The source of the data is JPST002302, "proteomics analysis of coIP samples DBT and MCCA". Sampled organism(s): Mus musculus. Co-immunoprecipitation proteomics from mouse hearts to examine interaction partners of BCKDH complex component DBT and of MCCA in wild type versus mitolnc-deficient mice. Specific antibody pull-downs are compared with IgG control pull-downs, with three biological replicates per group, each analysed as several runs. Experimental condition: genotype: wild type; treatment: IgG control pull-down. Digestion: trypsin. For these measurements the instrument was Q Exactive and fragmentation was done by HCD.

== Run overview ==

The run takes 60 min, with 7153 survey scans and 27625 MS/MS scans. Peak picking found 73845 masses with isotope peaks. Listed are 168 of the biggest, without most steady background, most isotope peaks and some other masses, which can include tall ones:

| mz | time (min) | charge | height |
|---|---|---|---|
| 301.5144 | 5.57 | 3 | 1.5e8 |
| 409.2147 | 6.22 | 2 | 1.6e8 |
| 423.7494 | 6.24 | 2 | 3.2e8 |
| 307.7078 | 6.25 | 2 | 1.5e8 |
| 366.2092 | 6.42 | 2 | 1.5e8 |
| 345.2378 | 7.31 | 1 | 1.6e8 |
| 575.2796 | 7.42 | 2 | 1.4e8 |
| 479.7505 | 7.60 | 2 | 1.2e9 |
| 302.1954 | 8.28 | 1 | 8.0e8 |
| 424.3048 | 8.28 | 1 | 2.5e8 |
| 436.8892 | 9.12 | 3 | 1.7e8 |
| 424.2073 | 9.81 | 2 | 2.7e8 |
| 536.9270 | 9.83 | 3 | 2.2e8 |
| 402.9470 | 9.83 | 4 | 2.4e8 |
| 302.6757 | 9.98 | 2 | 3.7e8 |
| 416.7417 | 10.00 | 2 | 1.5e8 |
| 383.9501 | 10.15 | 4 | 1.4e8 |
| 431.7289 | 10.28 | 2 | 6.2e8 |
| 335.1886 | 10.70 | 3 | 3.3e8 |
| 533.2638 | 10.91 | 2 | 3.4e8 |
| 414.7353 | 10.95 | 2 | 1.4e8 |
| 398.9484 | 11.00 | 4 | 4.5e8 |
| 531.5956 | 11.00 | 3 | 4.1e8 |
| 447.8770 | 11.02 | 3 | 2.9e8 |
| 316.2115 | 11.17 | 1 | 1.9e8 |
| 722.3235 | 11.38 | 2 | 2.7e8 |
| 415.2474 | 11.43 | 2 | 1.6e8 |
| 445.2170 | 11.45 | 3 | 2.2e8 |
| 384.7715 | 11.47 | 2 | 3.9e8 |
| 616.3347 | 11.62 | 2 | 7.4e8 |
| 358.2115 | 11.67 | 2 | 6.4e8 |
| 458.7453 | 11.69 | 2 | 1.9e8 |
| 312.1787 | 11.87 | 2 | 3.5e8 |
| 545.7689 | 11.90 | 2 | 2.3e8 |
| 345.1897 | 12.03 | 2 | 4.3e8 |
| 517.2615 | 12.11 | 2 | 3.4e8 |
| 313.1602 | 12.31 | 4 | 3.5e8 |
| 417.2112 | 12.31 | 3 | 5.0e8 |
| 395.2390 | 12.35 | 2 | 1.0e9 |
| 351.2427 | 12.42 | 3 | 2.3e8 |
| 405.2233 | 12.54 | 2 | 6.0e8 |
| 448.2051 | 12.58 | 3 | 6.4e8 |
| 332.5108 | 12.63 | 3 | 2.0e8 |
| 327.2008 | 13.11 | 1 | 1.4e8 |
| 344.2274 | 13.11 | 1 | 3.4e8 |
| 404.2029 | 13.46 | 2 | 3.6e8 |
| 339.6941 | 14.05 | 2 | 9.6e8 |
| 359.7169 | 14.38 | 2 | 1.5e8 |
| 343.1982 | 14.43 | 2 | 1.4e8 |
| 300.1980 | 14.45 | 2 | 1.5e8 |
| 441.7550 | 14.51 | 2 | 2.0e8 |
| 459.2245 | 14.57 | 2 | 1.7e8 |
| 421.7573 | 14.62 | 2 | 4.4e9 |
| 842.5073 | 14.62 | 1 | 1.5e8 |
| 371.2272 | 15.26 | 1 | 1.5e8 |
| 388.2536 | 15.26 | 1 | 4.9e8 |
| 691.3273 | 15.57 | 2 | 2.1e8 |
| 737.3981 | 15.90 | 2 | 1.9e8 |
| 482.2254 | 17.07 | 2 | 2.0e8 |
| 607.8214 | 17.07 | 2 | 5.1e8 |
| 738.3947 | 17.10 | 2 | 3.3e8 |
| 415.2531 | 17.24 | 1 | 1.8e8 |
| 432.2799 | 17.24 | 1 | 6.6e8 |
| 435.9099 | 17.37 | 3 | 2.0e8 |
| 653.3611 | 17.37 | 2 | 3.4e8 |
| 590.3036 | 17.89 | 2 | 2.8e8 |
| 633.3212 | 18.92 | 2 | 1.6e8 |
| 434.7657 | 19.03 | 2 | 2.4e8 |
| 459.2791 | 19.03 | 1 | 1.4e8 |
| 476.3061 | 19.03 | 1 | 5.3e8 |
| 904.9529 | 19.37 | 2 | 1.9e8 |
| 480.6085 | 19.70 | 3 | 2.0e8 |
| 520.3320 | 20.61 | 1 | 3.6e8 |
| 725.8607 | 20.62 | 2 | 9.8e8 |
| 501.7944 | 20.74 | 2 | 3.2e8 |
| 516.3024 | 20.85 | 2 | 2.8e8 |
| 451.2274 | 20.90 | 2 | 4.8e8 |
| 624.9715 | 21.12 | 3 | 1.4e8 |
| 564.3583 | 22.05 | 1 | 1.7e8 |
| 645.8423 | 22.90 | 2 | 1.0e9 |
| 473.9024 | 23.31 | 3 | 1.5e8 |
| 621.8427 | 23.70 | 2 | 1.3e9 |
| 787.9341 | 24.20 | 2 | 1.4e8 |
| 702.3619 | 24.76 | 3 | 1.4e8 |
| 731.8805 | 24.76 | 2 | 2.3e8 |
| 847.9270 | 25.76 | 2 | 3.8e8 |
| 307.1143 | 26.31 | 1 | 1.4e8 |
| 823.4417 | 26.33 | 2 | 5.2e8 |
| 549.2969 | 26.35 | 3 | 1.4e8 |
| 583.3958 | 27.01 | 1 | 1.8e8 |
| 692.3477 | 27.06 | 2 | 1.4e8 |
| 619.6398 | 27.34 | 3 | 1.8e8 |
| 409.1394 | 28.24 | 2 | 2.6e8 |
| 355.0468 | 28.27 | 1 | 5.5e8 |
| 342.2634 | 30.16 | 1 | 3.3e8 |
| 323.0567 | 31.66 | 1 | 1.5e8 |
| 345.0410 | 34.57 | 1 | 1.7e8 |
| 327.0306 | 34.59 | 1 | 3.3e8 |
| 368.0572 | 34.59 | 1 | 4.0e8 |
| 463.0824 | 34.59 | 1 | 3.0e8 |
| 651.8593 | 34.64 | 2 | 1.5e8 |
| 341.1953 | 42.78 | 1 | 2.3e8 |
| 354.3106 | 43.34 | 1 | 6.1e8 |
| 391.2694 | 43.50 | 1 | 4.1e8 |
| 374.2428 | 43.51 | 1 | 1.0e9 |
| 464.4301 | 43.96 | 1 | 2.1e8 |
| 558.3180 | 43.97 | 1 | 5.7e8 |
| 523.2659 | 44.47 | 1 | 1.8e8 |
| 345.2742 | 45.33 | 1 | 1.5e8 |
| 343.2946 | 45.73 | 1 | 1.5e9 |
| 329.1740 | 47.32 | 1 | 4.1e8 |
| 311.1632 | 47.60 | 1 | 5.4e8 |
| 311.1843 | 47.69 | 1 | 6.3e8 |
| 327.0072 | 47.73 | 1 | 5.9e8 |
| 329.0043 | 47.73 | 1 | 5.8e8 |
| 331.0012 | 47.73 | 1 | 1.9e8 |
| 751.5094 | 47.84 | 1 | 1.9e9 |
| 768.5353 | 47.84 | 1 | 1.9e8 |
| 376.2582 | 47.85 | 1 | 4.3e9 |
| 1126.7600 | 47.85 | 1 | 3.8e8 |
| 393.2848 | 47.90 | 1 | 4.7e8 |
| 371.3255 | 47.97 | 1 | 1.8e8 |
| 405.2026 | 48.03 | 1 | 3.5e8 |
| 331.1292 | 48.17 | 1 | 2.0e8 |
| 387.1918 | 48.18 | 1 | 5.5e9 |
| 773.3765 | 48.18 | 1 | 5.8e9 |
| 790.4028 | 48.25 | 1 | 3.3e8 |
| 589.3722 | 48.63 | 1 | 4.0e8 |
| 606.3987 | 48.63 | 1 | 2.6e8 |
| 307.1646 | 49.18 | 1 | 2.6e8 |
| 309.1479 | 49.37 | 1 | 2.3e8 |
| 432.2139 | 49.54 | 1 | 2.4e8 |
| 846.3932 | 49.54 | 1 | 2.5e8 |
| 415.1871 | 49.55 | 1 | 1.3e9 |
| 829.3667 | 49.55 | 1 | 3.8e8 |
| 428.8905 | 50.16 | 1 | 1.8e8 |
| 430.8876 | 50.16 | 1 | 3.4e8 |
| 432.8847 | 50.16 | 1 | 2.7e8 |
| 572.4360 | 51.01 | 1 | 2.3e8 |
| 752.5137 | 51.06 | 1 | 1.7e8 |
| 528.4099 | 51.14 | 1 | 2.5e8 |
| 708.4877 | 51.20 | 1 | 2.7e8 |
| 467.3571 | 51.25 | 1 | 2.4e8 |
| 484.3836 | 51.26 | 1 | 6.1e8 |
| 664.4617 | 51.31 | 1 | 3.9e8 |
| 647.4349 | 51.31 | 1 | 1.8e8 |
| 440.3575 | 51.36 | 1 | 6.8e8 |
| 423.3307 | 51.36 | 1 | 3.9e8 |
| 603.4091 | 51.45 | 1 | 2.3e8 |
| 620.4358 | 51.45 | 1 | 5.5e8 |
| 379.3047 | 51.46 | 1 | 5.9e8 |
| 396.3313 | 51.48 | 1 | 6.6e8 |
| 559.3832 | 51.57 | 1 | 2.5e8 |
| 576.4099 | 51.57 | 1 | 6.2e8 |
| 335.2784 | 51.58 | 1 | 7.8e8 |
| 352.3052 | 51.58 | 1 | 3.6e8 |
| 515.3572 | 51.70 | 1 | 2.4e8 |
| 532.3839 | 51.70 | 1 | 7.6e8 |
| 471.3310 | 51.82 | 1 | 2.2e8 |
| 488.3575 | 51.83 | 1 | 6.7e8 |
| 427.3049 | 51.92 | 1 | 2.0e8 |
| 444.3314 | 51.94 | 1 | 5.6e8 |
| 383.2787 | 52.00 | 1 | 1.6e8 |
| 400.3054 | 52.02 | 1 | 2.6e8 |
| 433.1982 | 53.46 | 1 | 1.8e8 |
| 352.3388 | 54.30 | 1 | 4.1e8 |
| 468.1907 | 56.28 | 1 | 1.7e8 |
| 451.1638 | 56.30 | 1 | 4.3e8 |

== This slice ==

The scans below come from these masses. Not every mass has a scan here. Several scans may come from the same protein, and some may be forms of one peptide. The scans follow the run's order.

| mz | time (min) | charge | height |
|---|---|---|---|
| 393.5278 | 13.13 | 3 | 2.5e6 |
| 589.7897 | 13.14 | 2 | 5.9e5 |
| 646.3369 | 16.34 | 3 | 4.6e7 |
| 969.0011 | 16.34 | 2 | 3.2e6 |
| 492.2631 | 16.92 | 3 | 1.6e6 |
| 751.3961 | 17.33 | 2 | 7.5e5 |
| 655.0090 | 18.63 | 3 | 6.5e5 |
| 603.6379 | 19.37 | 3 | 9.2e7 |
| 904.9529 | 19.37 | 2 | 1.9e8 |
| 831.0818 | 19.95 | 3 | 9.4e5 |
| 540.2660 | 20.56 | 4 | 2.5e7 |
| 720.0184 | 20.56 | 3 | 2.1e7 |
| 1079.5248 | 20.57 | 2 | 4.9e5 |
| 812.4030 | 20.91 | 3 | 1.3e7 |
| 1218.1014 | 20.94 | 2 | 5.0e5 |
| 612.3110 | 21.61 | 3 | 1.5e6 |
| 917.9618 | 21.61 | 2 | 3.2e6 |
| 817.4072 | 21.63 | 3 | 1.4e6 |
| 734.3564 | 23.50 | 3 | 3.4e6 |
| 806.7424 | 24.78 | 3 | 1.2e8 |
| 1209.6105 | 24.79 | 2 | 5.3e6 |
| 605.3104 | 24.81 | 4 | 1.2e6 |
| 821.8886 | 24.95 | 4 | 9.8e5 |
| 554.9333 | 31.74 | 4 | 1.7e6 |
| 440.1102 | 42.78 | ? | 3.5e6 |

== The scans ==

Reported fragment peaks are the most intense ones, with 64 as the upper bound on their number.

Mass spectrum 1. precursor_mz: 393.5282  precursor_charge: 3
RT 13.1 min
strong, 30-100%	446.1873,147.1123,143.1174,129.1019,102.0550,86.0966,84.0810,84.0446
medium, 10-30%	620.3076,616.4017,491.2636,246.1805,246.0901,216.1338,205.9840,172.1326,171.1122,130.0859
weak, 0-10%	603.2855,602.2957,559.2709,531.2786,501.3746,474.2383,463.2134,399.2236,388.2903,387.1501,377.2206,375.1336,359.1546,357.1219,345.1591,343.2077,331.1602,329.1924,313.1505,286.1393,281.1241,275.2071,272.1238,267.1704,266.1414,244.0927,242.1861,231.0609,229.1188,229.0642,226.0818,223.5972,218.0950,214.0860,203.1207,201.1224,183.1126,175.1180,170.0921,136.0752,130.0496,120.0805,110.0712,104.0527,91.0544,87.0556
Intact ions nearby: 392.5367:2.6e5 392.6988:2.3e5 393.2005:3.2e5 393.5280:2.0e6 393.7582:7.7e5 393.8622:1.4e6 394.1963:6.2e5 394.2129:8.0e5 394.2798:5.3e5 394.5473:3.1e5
Sequence: SKDDIENMVK
Estimated confidence: 99%
From: Stress-70 protein, mitochondrial (Hspa9, P38647)
What each peak is: 86.10 immonium L/I, 129.10 y1-H2O, 84.08 immonium K-NH3, 102.06 immonium E, 446.19 b4, 147.11 y1, 84.04 immonium E-H2O, 130.09 y1-NH3, 246.18 y2, 491.26 y4, 216.13 b2, 620.31 y5, 331.16 b3, 602.30 y5-H2O, 345.16 NMV internal, 104.05 immonium M, 531.28 a5, 377.22 y3, 375.13 ENM internal, 313.15 b3-H2O, 357.12 ENM-H2O internal, 559.27 b5, 474.24 y4-NH3, 603.29 y5-NH3, 87.06 immonium N, 359.15 KDD internal, 223.60 b4++

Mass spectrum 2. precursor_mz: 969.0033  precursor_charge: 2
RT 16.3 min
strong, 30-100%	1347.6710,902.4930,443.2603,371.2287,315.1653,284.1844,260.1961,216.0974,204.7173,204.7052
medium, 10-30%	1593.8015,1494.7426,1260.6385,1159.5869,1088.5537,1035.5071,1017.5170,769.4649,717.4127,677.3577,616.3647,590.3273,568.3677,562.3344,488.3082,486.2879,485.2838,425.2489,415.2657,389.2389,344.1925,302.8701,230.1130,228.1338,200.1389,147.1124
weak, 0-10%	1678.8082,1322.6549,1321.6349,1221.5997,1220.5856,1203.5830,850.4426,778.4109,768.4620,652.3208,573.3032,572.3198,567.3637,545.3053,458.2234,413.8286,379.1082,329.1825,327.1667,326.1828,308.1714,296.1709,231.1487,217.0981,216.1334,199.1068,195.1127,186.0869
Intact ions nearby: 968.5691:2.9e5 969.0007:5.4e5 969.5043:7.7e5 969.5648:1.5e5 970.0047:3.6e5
Sequence: KSQVFSTAADGQTQVEIK
Estimated confidence: 99%
From: Stress-70 protein, mitochondrial (Hspa9, P38647)
What each peak is: 902.49 y8, 216.10 SQ internal, 1347.67 y13, 260.20 y2, 315.17 SQV internal, 443.26 b4, 371.23 y3-H2O, 1494.74 y14, 147.11 y1, 717.41 y6, 590.33 b5, 415.27 a4, 488.31 y4, 344.19 b3, 1260.64 y12, 562.33 a5, 389.24 y3, 1017.52 y9, 1088.55 y10, 1035.51 b10, 1159.59 y11, 230.11 QT internal, 425.25 b4-H2O, 616.36 y5, 1593.80 y15, 677.36 b6, 200.14 QV-CO internal, 228.13 QV internal, 1321.63 b13, 329.18 TQV internal, 652.32 b13-H2O++, 778.41 b7, 199.11 b2-NH3, 216.13 b2, 572.32 b5-H2O, 458.22 TQVE internal, 1220.59 b12, 326.18 b3-H2O, 186.09 GQ internal, 327.17 b3-NH3, 217.10 SQ internal 13C, 573.30 b5-NH3

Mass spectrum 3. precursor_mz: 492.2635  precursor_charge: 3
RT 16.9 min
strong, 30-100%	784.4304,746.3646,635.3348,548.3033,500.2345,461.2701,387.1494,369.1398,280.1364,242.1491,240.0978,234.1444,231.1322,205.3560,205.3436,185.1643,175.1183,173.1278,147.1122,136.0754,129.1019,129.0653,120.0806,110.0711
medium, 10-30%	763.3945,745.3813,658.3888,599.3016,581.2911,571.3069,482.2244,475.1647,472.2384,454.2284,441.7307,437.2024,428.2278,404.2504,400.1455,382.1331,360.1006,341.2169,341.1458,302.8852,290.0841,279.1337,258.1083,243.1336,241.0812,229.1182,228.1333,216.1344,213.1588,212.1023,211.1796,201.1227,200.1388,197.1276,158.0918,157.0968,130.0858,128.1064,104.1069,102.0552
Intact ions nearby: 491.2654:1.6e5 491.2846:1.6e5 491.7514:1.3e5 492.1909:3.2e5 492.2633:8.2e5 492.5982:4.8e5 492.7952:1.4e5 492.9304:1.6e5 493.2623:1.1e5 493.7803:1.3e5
Sequence: EQQ[+0.9840]IVIQSSGGLSK
Estimated confidence: 98%
From: Stress-70 protein, mitochondrial (Hspa9, P38647)
What each peak is: 635.33 y7, 369.14 b3-H2O, 129.10 y1-H2O, 234.14 y2, 387.15 b3, 746.36 y8-NH3, 147.11 y1, 173.13 LS-CO internal, 461.27 y5, 548.30 y6, 240.10 b2-H2O, 185.16 IV-CO internal, 500.23 b4, 242.15 IQ internal, 482.22 b4-H2O, 599.30 b5, 241.08 b2-NH3, 763.39 y8, 213.16 IV internal, 258.11 b2, 404.25 y4, 102.06 a1, 201.12 LS internal, 216.13 y2-H2O, 228.13 GGL internal, 130.09 y1-NH3, 581.29 b5-H2O, 341.22 VIQ internal, 745.38 y8-H2O, 472.24 a4, 571.31 a5, 243.13 Q[+0.9840]I internal

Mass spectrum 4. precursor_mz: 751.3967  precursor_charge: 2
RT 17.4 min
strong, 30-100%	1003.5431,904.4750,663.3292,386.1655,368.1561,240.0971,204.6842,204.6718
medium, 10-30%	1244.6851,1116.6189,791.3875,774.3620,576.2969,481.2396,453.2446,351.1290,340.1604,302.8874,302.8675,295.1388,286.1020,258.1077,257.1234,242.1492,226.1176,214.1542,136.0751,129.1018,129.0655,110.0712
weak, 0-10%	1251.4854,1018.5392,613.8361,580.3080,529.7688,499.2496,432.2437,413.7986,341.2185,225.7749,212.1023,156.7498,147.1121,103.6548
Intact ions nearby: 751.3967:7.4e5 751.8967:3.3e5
Sequence: EQQIVIQSSGGLS[+27.9949]K
Estimated confidence: 80%
Runners-up: EQQIVIQSS[+27.9949]GGLSK (prob. 5%)
From: Stress-70 protein, mitochondrial (Hspa9, P38647)
What each peak is (top candidate): 368.16 b3-H2O, 240.10 b2-H2O, 1003.54 y10, 904.48 y9, 386.17 b3, 663.33 y7, 774.36 y8-NH3, 791.39 y8, 576.30 y6, 258.11 b2, 481.24 b4-H2O, 242.15 QI internal, 1116.62 y11, 129.10 y1-H2O, 257.12 QQ internal, 214.15 QI-CO internal, 1244.69 y12, 432.24 y4, 341.22 QIV internal, 147.11 y1, 499.25 b4, 580.31 b5-H2O, 613.84 y12-H2O++

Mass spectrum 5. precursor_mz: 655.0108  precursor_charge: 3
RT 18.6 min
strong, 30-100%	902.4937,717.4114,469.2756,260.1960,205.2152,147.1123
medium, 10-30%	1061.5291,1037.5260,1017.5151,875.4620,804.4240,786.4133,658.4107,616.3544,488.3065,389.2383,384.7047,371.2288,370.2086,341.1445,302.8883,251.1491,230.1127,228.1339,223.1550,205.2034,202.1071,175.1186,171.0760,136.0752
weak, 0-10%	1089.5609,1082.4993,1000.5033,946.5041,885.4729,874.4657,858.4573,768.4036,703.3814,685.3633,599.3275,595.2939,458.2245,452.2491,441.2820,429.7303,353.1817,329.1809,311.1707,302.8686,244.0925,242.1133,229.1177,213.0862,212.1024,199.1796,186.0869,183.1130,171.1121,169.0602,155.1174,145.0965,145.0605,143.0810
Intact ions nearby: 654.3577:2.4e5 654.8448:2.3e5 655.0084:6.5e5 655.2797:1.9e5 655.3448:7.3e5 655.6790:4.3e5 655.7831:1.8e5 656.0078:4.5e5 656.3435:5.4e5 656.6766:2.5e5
Against scan 2, this peptide measures about 26.02 Da heavier. Shared peaks include scan 2's y1, y2, y3, y4, y6, y8 and y9. Moved by the same mass: that scan's b3 to 370.21, b4 to 469.28, b6 to 703.38, b7 to 804.42, b10 to 1061.53.
Sequence: [+26.0157]-KSQVFSTAADGQTQVEIK
Estimated confidence: 90%
From: Stress-70 protein, mitochondrial (Hspa9, P38647)
What each peak is: 717.41 y6, 147.11 y1, 469.28 b4, 260.20 y2, 902.49 y8, 875.46 b8, 804.42 b7, 786.41 b7-H2O, 488.31 y4, 371.23 y3-H2O, 389.24 y3, 1017.52 y9, 228.13 QV internal, 370.21 b3, 1061.53 b10, 230.11 QT internal, 458.22 TQVE internal, 885.47 y8-NH3, 685.36 b6-H2O, 155.12 b1, 186.09 GQ internal, 353.18 b3-NH3, 452.25 b4-NH3, 1000.50 y9-NH3, 703.38 b6, 441.28 a4, 311.17 TQV-H2O internal, 229.12 VE internal, 329.18 TQV internal, 244.09 ADG internal, 212.10 QT-H2O internal, 143.08 AA internal, 946.50 b9

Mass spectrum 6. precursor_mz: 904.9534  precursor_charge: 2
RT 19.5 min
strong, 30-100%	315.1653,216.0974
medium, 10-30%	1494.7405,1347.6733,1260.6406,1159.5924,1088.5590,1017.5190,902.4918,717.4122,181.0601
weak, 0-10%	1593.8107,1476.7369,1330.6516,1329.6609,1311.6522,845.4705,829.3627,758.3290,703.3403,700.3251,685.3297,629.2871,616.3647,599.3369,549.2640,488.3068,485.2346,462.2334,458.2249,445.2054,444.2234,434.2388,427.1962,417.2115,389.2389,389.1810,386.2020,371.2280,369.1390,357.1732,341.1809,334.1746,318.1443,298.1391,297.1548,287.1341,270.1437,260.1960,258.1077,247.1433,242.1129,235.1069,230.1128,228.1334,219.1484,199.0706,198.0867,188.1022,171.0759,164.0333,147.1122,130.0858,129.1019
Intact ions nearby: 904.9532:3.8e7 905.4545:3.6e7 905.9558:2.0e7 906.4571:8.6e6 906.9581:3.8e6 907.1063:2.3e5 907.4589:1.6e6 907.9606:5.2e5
Against scan 2, this peptide measures about 128.10 Da lighter. Shared peaks include that scan's y8, y9, y10, y11, y12, y13, y14 and y15. Shifted by that mass: scan 2's b3 to 216.10 (b2 here), b4 to 315.17 (b3 here), b5 to 462.23 (b4 here), b6 to 549.26 (b5 here).
Sequence: SQVFSTAADGQTQVEIK
Estimated confidence: 99%
From: Stress-70 protein, mitochondrial (Hspa9, P38647)
What each peak is: 216.10 b2, 315.17 b3, 902.49 y8, 1088.56 y10, 1347.67 y13, 1159.59 y11, 1017.52 y9, 1494.74 y14, 1260.64 y12, 717.41 y6, 488.31 y4, 371.23 y3-H2O, 260.20 y2, 389.24 y3, 199.07 b2-NH3, 147.11 y1, 219.15 VF-CO internal, 616.36 y5, 247.14 VF internal, 462.23 b4, 130.09 y1-NH3, 1593.81 y15, 298.14 b3-NH3, 434.24 a4, 297.15 b3-H2O, 334.17 VFS internal, 235.11 FS internal, 198.09 b2-H2O, 129.10 y1-H2O, 188.10 a2, 458.22 TQVE internal, 230.11 QT internal, 357.17 QVE internal, 1476.74 y14-H2O, 228.13 QV internal, 845.47 y7, 1330.65 y13-NH3, 1329.66 y13-H2O, 703.34 b7-H2O, 599.34 y5-NH3, 444.22 b4-H2O, 287.13 GQT internal, 258.11 AAD internal, 549.26 b5, 445.21 b4-NH3

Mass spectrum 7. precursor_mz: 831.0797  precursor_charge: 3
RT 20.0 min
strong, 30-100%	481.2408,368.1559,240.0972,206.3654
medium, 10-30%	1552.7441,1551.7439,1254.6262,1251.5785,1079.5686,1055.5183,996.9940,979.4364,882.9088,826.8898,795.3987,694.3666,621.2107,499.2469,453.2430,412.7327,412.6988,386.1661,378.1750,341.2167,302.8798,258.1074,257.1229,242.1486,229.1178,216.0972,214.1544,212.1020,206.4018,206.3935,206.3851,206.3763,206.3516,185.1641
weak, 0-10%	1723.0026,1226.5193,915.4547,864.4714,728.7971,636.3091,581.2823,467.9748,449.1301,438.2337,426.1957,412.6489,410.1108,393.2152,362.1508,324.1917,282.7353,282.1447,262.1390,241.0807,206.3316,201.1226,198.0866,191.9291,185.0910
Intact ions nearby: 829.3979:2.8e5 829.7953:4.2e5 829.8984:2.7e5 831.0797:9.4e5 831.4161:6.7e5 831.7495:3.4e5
Sequence: EQQIVIQSSGGLSK[+57.0215]DDIENM[+15.9949]VK
Estimated confidence: 40%
From: Stress-70 protein, mitochondrial (Hspa9, P38647), if the peptide is right
What each peak is: 368.16 b3-H2O, 240.10 b2-H2O, 481.24 b4-H2O, 386.17 b3, 258.11 b2, 1251.58 y10, 826.89 y15++, 341.22 QIV internal, 979.44 y8, 996.99 y18++, 499.25 b4, 393.22 y3, 241.08 b2-NH3

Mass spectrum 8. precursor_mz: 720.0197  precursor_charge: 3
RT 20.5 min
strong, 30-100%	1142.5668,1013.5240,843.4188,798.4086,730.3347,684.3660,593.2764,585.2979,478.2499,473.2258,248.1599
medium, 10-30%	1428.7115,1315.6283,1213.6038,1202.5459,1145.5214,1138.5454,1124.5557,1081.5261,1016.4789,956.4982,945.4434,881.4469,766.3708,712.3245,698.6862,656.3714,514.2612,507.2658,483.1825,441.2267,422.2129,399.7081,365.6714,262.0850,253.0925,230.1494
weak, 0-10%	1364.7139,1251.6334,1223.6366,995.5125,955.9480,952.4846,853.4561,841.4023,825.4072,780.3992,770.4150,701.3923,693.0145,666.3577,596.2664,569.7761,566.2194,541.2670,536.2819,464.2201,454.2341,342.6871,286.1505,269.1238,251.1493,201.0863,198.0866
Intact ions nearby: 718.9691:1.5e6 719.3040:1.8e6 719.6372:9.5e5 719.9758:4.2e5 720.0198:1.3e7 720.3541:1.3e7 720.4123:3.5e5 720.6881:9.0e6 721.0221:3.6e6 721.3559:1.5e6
Sequence: ERVEAVNM[+15.9949]AEGIIHDTETK
Estimated confidence: 99%
From: Stress-70 protein, mitochondrial (Hspa9, P38647)
What each peak is: 798.41 b7, 730.33 y6, 684.37 b6, 1013.52 y9, 843.42 y7, 248.16 y2, 473.23 b8++, 585.30 b5, 593.28 y5, 1142.57 y10, 478.25 y4, 1202.55 b11, 365.67 y6++, 514.26 b4, 656.37 a6, 399.71 b7++, 1213.60 y11, 483.18 HDTE internal, 945.44 b8, 253.09 HD internal, 1138.55 b11-CH4SO, 262.09 NM[+15.9949] internal, 422.21 y7++, 698.69 precursor-CH4SO+++, 712.32 y6-H2O, 1315.63 b12, 1124.56 y10-H2O, 507.27 y9++, 1428.71 b13, 1016.48 b9, 881.45 b8-CH4SO, 230.15 y2-H2O, 1081.53 b10-CH4SO, 1145.52 b10, 956.50 y8, 464.22 b8-H2O++, 251.15 IH internal, 955.95 b17++, 269.12 b2-NH3, 1251.63 b12-CH4SO, 952.48 b9-CH4SO, 770.42 a7, 1364.71 b13-CH4SO, 995.51 y9-H2O, 825.41 y7-H2O, 286.15 b2, 666.36 b6-H2O, 201.09 EA internal, 342.69 b6++, 780.40 b7-H2O

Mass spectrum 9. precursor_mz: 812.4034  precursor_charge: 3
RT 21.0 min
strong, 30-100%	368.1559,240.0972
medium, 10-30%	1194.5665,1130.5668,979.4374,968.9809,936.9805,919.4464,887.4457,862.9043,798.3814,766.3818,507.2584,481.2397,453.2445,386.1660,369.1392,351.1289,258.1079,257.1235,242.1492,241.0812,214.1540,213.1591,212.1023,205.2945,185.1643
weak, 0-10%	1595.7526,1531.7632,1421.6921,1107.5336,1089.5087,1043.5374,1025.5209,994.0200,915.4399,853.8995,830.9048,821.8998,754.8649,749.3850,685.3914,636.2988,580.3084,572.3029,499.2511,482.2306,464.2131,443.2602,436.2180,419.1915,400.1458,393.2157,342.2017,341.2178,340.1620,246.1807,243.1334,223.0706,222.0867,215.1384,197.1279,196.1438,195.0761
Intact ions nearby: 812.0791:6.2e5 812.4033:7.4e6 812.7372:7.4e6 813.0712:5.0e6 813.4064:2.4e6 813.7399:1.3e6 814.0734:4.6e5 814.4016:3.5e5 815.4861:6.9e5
Relative to scan 3, this peptide measures about 960.42 Da heavier. Shared peaks include scan 3's b2. Moved by the same mass: scan 3's y1 to 1107.53 (y9 here), y2 to 1194.57 (y10 here), y5 to 1421.69 (y13 here), y7 to 1595.75 (y15 here).
Sequence: EQQIVIQ[+0.9840]SSGGLSKDDIENM[+15.9949]VK
Estimated confidence: 99%
From: Stress-70 protein, mitochondrial (Hspa9, P38647)
What each peak is: 368.16 b3-H2O, 240.10 b2-H2O, 481.24 b4-H2O, 919.45 y17++, 386.17 b3, 258.11 b2, 968.98 y18++, 185.16 IV-CO internal, 369.14 b3-NH3, 936.98 y18-CH4SO++, 862.90 y16++, 213.16 IV internal, 1194.57 y10, 887.45 y17-CH4SO++, 798.38 y15++, 214.15 QI-CO internal, 257.12 QQ internal, 241.08 b2-NH3, 507.26 y4, 242.15 QI internal, 979.44 y8, 1130.57 y10-CH4SO, 766.38 y15-CH4SO++, 915.44 y8-CH4SO, 243.13 IQ[+0.9840] internal, 830.90 y16-CH4SO++, 246.18 y2, 341.22 QIV internal, 749.39 y6, 853.90 y16-H2O++, 580.31 b5-H2O, 636.30 y5, 1025.52 y19++, 1107.53 y9, 1531.76 y15-CH4SO, 1595.75 y15, 499.25 b4, 1421.69 y13, 342.20 VIQ[+0.9840] internal, 443.26 y4-CH4SO, 393.22 y3, 215.14 IQ[+0.9840]-CO internal, 754.86 y14++, 572.30 y5-CH4SO, 685.39 y6-CH4SO, 1043.54 y9-CH4SO

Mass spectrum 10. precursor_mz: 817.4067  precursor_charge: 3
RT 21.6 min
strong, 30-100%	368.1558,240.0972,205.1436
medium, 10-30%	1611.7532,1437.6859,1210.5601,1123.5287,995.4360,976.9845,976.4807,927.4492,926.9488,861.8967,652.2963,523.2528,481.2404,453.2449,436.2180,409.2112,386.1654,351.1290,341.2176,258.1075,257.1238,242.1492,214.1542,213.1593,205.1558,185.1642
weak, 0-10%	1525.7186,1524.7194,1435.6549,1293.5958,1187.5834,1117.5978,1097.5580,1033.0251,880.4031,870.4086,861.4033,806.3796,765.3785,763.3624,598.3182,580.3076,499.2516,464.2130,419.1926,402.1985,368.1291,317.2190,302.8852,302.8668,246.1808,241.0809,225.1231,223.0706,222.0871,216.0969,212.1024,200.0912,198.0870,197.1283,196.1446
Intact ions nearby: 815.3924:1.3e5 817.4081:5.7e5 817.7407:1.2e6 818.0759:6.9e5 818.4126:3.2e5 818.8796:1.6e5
Relative to scan 9, the neutral mass is about 15.01 Da heavier. Shared peaks include scan 9's b2, b3, b4 and y2. Shifted by that mass, divided by the ion's charge: that scan's y16++ to 870.41, y17++ to 926.95, y18++ to 976.48, y19++ to 1033.03.
Sequence: EQQIVIQSSGGLSKDDIENM[+31.9898]VK
Estimated confidence: 90%
From: Stress-70 protein, mitochondrial (Hspa9, P38647)
What each peak is: 368.16 b3-H2O, 240.10 b2-H2O, 481.24 b4-H2O, 258.11 b2, 242.15 QI internal, 386.17 b3, 976.98 y18++ 13C, 1210.56 y10, 927.45 y17++ 13C, 523.25 y4, 1611.75 y15, 995.44 y8, 652.30 y5, 213.16 IV internal, 185.16 IV-CO internal, 341.22 QIV internal, 257.12 QQ internal, 926.95 y17++, 1123.53 y9, 214.15 QI-CO internal, 861.90 y16-NH3++, 976.48 y18++, 1437.69 y13, 409.21 y3, 806.38 y15++, 870.41 y16++, 499.25 b4, 246.18 y2, 880.40 y7, 765.38 y6, 241.08 b2-NH3, 1525.72 y14 13C, 1524.72 y14, 580.31 b5-H2O, 861.40 y16-H2O++, 216.10 QS internal, 1033.03 y19++, 598.32 b5, 198.09 QS-H2O internal

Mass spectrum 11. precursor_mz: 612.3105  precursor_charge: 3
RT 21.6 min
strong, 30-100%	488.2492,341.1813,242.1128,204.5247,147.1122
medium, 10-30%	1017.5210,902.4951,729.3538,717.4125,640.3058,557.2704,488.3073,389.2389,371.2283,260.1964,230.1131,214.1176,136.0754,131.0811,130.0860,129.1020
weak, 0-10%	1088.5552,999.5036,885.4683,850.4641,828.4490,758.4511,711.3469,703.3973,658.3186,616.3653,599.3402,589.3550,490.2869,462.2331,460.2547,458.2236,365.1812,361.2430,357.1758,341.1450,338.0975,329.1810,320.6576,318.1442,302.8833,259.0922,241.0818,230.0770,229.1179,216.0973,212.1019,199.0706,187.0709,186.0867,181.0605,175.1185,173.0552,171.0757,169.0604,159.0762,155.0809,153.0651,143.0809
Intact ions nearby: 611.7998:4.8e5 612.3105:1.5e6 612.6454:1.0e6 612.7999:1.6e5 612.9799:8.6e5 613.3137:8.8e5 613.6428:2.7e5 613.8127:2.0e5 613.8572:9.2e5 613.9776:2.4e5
Relative to scan 6, the neutral mass is about 26.02 Da heavier. Recurring here: that scan's y2, y3, y4, y5, y6, y8, y9 and y10. Moved by the same mass: that scan's b2 to 242.11, b3 to 341.18, b4 to 488.25.
Sequence: [+26.0157]-SQVFSTAADGQTQVEIK
Estimated confidence: 90%
From: Stress-70 protein, mitochondrial (Hspa9, P38647)
What each peak is: 242.11 b2, 341.18 b3, 488.25 b4, 147.11 y1, 717.41 y6, 260.20 y2, 129.10 y1-H2O, 130.09 y1-NH3, 488.31 y4, 371.23 y3-H2O, 902.50 y8, 1017.52 y9, 214.12 a2, 230.11 QT internal, 389.24 y3, 729.35 b7-H2O, 557.27 b5-H2O, 460.25 a4, 616.37 y5, 658.32 b6-H2O, 458.22 TQVE internal, 599.34 y5-NH3, 329.18 TQV internal, 173.06 DG internal, 187.07 AD internal, 1088.56 y10, 357.18 QVE internal, 229.12 VE internal, 212.10 QT-H2O internal, 143.08 AA internal, 159.08 AD-CO internal, 828.45 y7-NH3, 186.09 GQ internal, 885.47 y8-NH3, 999.50 y9-H2O, 462.23 QVFS internal

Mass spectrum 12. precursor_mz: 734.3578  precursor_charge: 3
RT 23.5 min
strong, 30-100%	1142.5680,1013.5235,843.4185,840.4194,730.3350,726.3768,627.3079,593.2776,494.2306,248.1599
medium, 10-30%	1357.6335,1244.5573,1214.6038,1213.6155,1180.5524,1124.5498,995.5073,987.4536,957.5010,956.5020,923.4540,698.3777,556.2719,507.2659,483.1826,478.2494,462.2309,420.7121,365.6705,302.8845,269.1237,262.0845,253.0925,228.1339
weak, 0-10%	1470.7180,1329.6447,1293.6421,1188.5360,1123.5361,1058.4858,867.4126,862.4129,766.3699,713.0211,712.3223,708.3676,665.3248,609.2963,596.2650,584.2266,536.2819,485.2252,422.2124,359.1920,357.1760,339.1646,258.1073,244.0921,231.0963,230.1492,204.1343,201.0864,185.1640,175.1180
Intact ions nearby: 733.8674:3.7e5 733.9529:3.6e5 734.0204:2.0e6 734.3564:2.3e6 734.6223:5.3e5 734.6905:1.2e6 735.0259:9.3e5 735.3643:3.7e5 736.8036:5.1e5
Sequence: no reliable match

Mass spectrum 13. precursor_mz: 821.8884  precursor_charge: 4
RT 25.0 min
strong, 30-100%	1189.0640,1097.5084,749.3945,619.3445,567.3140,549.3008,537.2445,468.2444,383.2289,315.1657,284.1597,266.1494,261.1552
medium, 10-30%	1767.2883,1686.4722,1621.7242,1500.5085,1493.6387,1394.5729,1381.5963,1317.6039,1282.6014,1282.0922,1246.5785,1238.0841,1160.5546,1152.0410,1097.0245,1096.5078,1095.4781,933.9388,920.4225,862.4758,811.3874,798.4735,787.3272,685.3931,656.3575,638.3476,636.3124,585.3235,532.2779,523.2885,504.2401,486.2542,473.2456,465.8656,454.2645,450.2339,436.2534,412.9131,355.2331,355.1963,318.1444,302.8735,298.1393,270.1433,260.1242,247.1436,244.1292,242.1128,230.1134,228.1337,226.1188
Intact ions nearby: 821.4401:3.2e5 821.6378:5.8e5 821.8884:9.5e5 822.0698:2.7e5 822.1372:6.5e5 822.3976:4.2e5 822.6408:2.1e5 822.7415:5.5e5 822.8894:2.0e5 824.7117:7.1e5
Sequence: SQVFSTAADGQTQVEIKVC[+57.0215]QGEREMAGDNK picked at isotope +1
Estimated confidence: 90%
From: Stress-70 protein, mitochondrial (Hspa9, P38647)
What each peak is: 315.17 b3, 261.16 y2, 1189.06 y21++, 318.14 y6++, 242.11 STA-H2O internal, 244.13 y2-NH3, 1282.60 y23++ 13C, 1493.64 y13, 1246.58 y22++, 504.24 y5, 1394.57 y12, 298.14 b3-NH3, 1621.72 y14, 920.42 y8, 1160.55 y20++, 1317.60 y24++, 1152.04 y20-NH3++, 260.12 STA internal, 1282.09 y23++

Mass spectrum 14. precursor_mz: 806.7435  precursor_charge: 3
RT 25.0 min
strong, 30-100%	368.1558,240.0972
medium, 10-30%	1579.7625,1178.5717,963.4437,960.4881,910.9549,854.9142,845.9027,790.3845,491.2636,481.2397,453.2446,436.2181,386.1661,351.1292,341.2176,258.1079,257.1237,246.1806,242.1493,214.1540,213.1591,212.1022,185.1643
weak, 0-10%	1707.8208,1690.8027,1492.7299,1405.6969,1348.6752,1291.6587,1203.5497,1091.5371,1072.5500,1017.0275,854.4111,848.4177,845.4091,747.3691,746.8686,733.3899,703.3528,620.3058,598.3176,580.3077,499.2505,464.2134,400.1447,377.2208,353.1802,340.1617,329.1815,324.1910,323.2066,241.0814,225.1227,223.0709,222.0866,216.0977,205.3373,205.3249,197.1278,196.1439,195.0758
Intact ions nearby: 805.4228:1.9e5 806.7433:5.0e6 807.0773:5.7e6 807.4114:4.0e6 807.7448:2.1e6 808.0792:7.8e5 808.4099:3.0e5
Compared with scan 10, the neutral mass is about 31.99 Da lighter. The peaks in common include that scan's b2, b3, b4, b5 and y2. Moved by the same mass: that scan's y3 to 377.22, y4 to 491.26, y5 to 620.31, y6 to 733.39, y7 to 848.42.
Sequence: EQQIVIQSSGGLSKDDIENMVK
Estimated confidence: 99%
From: Stress-70 protein, mitochondrial (Hspa9, P38647)
What each peak is: 368.16 b3-H2O, 240.10 b2-H2O, 481.24 b4-H2O, 910.95 y17++, 258.11 b2, 845.90 y16-NH3++, 386.17 b3, 242.15 QI internal, 1579.76 y15, 1178.57 y10, 960.49 y18++, 341.22 QIV internal, 185.16 IV-CO internal, 214.15 QI-CO internal, 257.12 QQ internal, 854.91 y16++ 13C, 790.38 y15++, 246.18 y2, 213.16 IV internal, 963.44 y8, 491.26 y4, 854.41 y16++, 1405.70 y13, 620.31 y5, 733.39 y6, 241.08 b2-NH3, 1492.73 y14, 1091.54 y9, 580.31 b5-H2O, 499.25 b4, 848.42 y7, 845.41 y16-H2O++, 1017.03 y19++, 377.22 y3, 1690.80 y16-NH3, 747.37 y14++ 13C, 216.10 QS internal, 329.18 IQS internal, 1348.68 y12, 598.32 b5, 746.87 y14++, 1291.66 y11, 1072.55 y20-NH3++, 1707.82 y16, 703.35 y13++

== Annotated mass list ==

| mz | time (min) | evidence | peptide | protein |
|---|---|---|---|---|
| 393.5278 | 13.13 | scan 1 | SKDDIENMVK | Hspa9 |
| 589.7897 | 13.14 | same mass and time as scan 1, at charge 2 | SKDDIENMVK | Hspa9 |
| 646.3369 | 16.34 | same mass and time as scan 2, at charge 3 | KSQVFSTAADGQTQVEIK | Hspa9 |
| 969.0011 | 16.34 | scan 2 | KSQVFSTAADGQTQVEIK | Hspa9 |
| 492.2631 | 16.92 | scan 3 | EQQ[+0.9840]IVIQSSGGLSK | Hspa9 |
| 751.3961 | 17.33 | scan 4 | EQQIVIQSSGGLS[+27.9949]K (site uncertain) | Hspa9 |
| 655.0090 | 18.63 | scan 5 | [+26.0157]-KSQVFSTAADGQTQVEIK | Hspa9 |
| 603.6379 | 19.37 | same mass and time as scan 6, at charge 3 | SQVFSTAADGQTQVEIK | Hspa9 |
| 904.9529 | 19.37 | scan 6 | SQVFSTAADGQTQVEIK | Hspa9 |
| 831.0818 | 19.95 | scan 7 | EQQIVIQSSGGLSK[+57.0215]DDIENM[+15.9949]VK (only a guess) | Hspa9, if the peptide is right |
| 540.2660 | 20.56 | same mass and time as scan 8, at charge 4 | ERVEAVNM[+15.9949]AEGIIHDTETK | Hspa9 |
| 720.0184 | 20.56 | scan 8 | ERVEAVNM[+15.9949]AEGIIHDTETK | Hspa9 |
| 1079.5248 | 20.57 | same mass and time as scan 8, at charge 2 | ERVEAVNM[+15.9949]AEGIIHDTETK | Hspa9 |
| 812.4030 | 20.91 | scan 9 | EQQIVIQ[+0.9840]SSGGLSKDDIENM[+15.9949]VK | Hspa9 |
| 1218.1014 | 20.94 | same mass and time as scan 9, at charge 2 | EQQIVIQ[+0.9840]SSGGLSKDDIENM[+15.9949]VK | Hspa9 |
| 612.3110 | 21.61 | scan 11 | [+26.0157]-SQVFSTAADGQTQVEIK | Hspa9 |
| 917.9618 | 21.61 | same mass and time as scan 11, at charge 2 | [+26.0157]-SQVFSTAADGQTQVEIK | Hspa9 |
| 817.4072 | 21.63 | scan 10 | EQQIVIQSSGGLSKDDIENM[+31.9898]VK | Hspa9 |
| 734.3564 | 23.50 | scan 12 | unknown | - |
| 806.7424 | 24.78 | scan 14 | EQQIVIQSSGGLSKDDIENMVK | Hspa9 |
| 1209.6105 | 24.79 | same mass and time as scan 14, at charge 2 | EQQIVIQSSGGLSKDDIENMVK | Hspa9 |
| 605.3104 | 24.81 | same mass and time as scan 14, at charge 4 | EQQIVIQSSGGLSKDDIENMVK | Hspa9 |
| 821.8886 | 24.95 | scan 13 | SQVFSTAADGQTQVEIKVC[+57.0215]QGEREMAGDNK picked at isotope +1 | Hspa9 |
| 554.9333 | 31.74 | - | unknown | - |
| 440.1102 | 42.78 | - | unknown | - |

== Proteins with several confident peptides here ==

- Scans 1, 2, 3, 4, 5, 6, 8, 9, 10, 11, 13 and 14: 7 peptides of Stress-70 protein, mitochondrial (Hspa9, P38647). These scans cover residues 468-498, 542-563 and 577-595 of its 679 residues. Scan 7 may belong here too.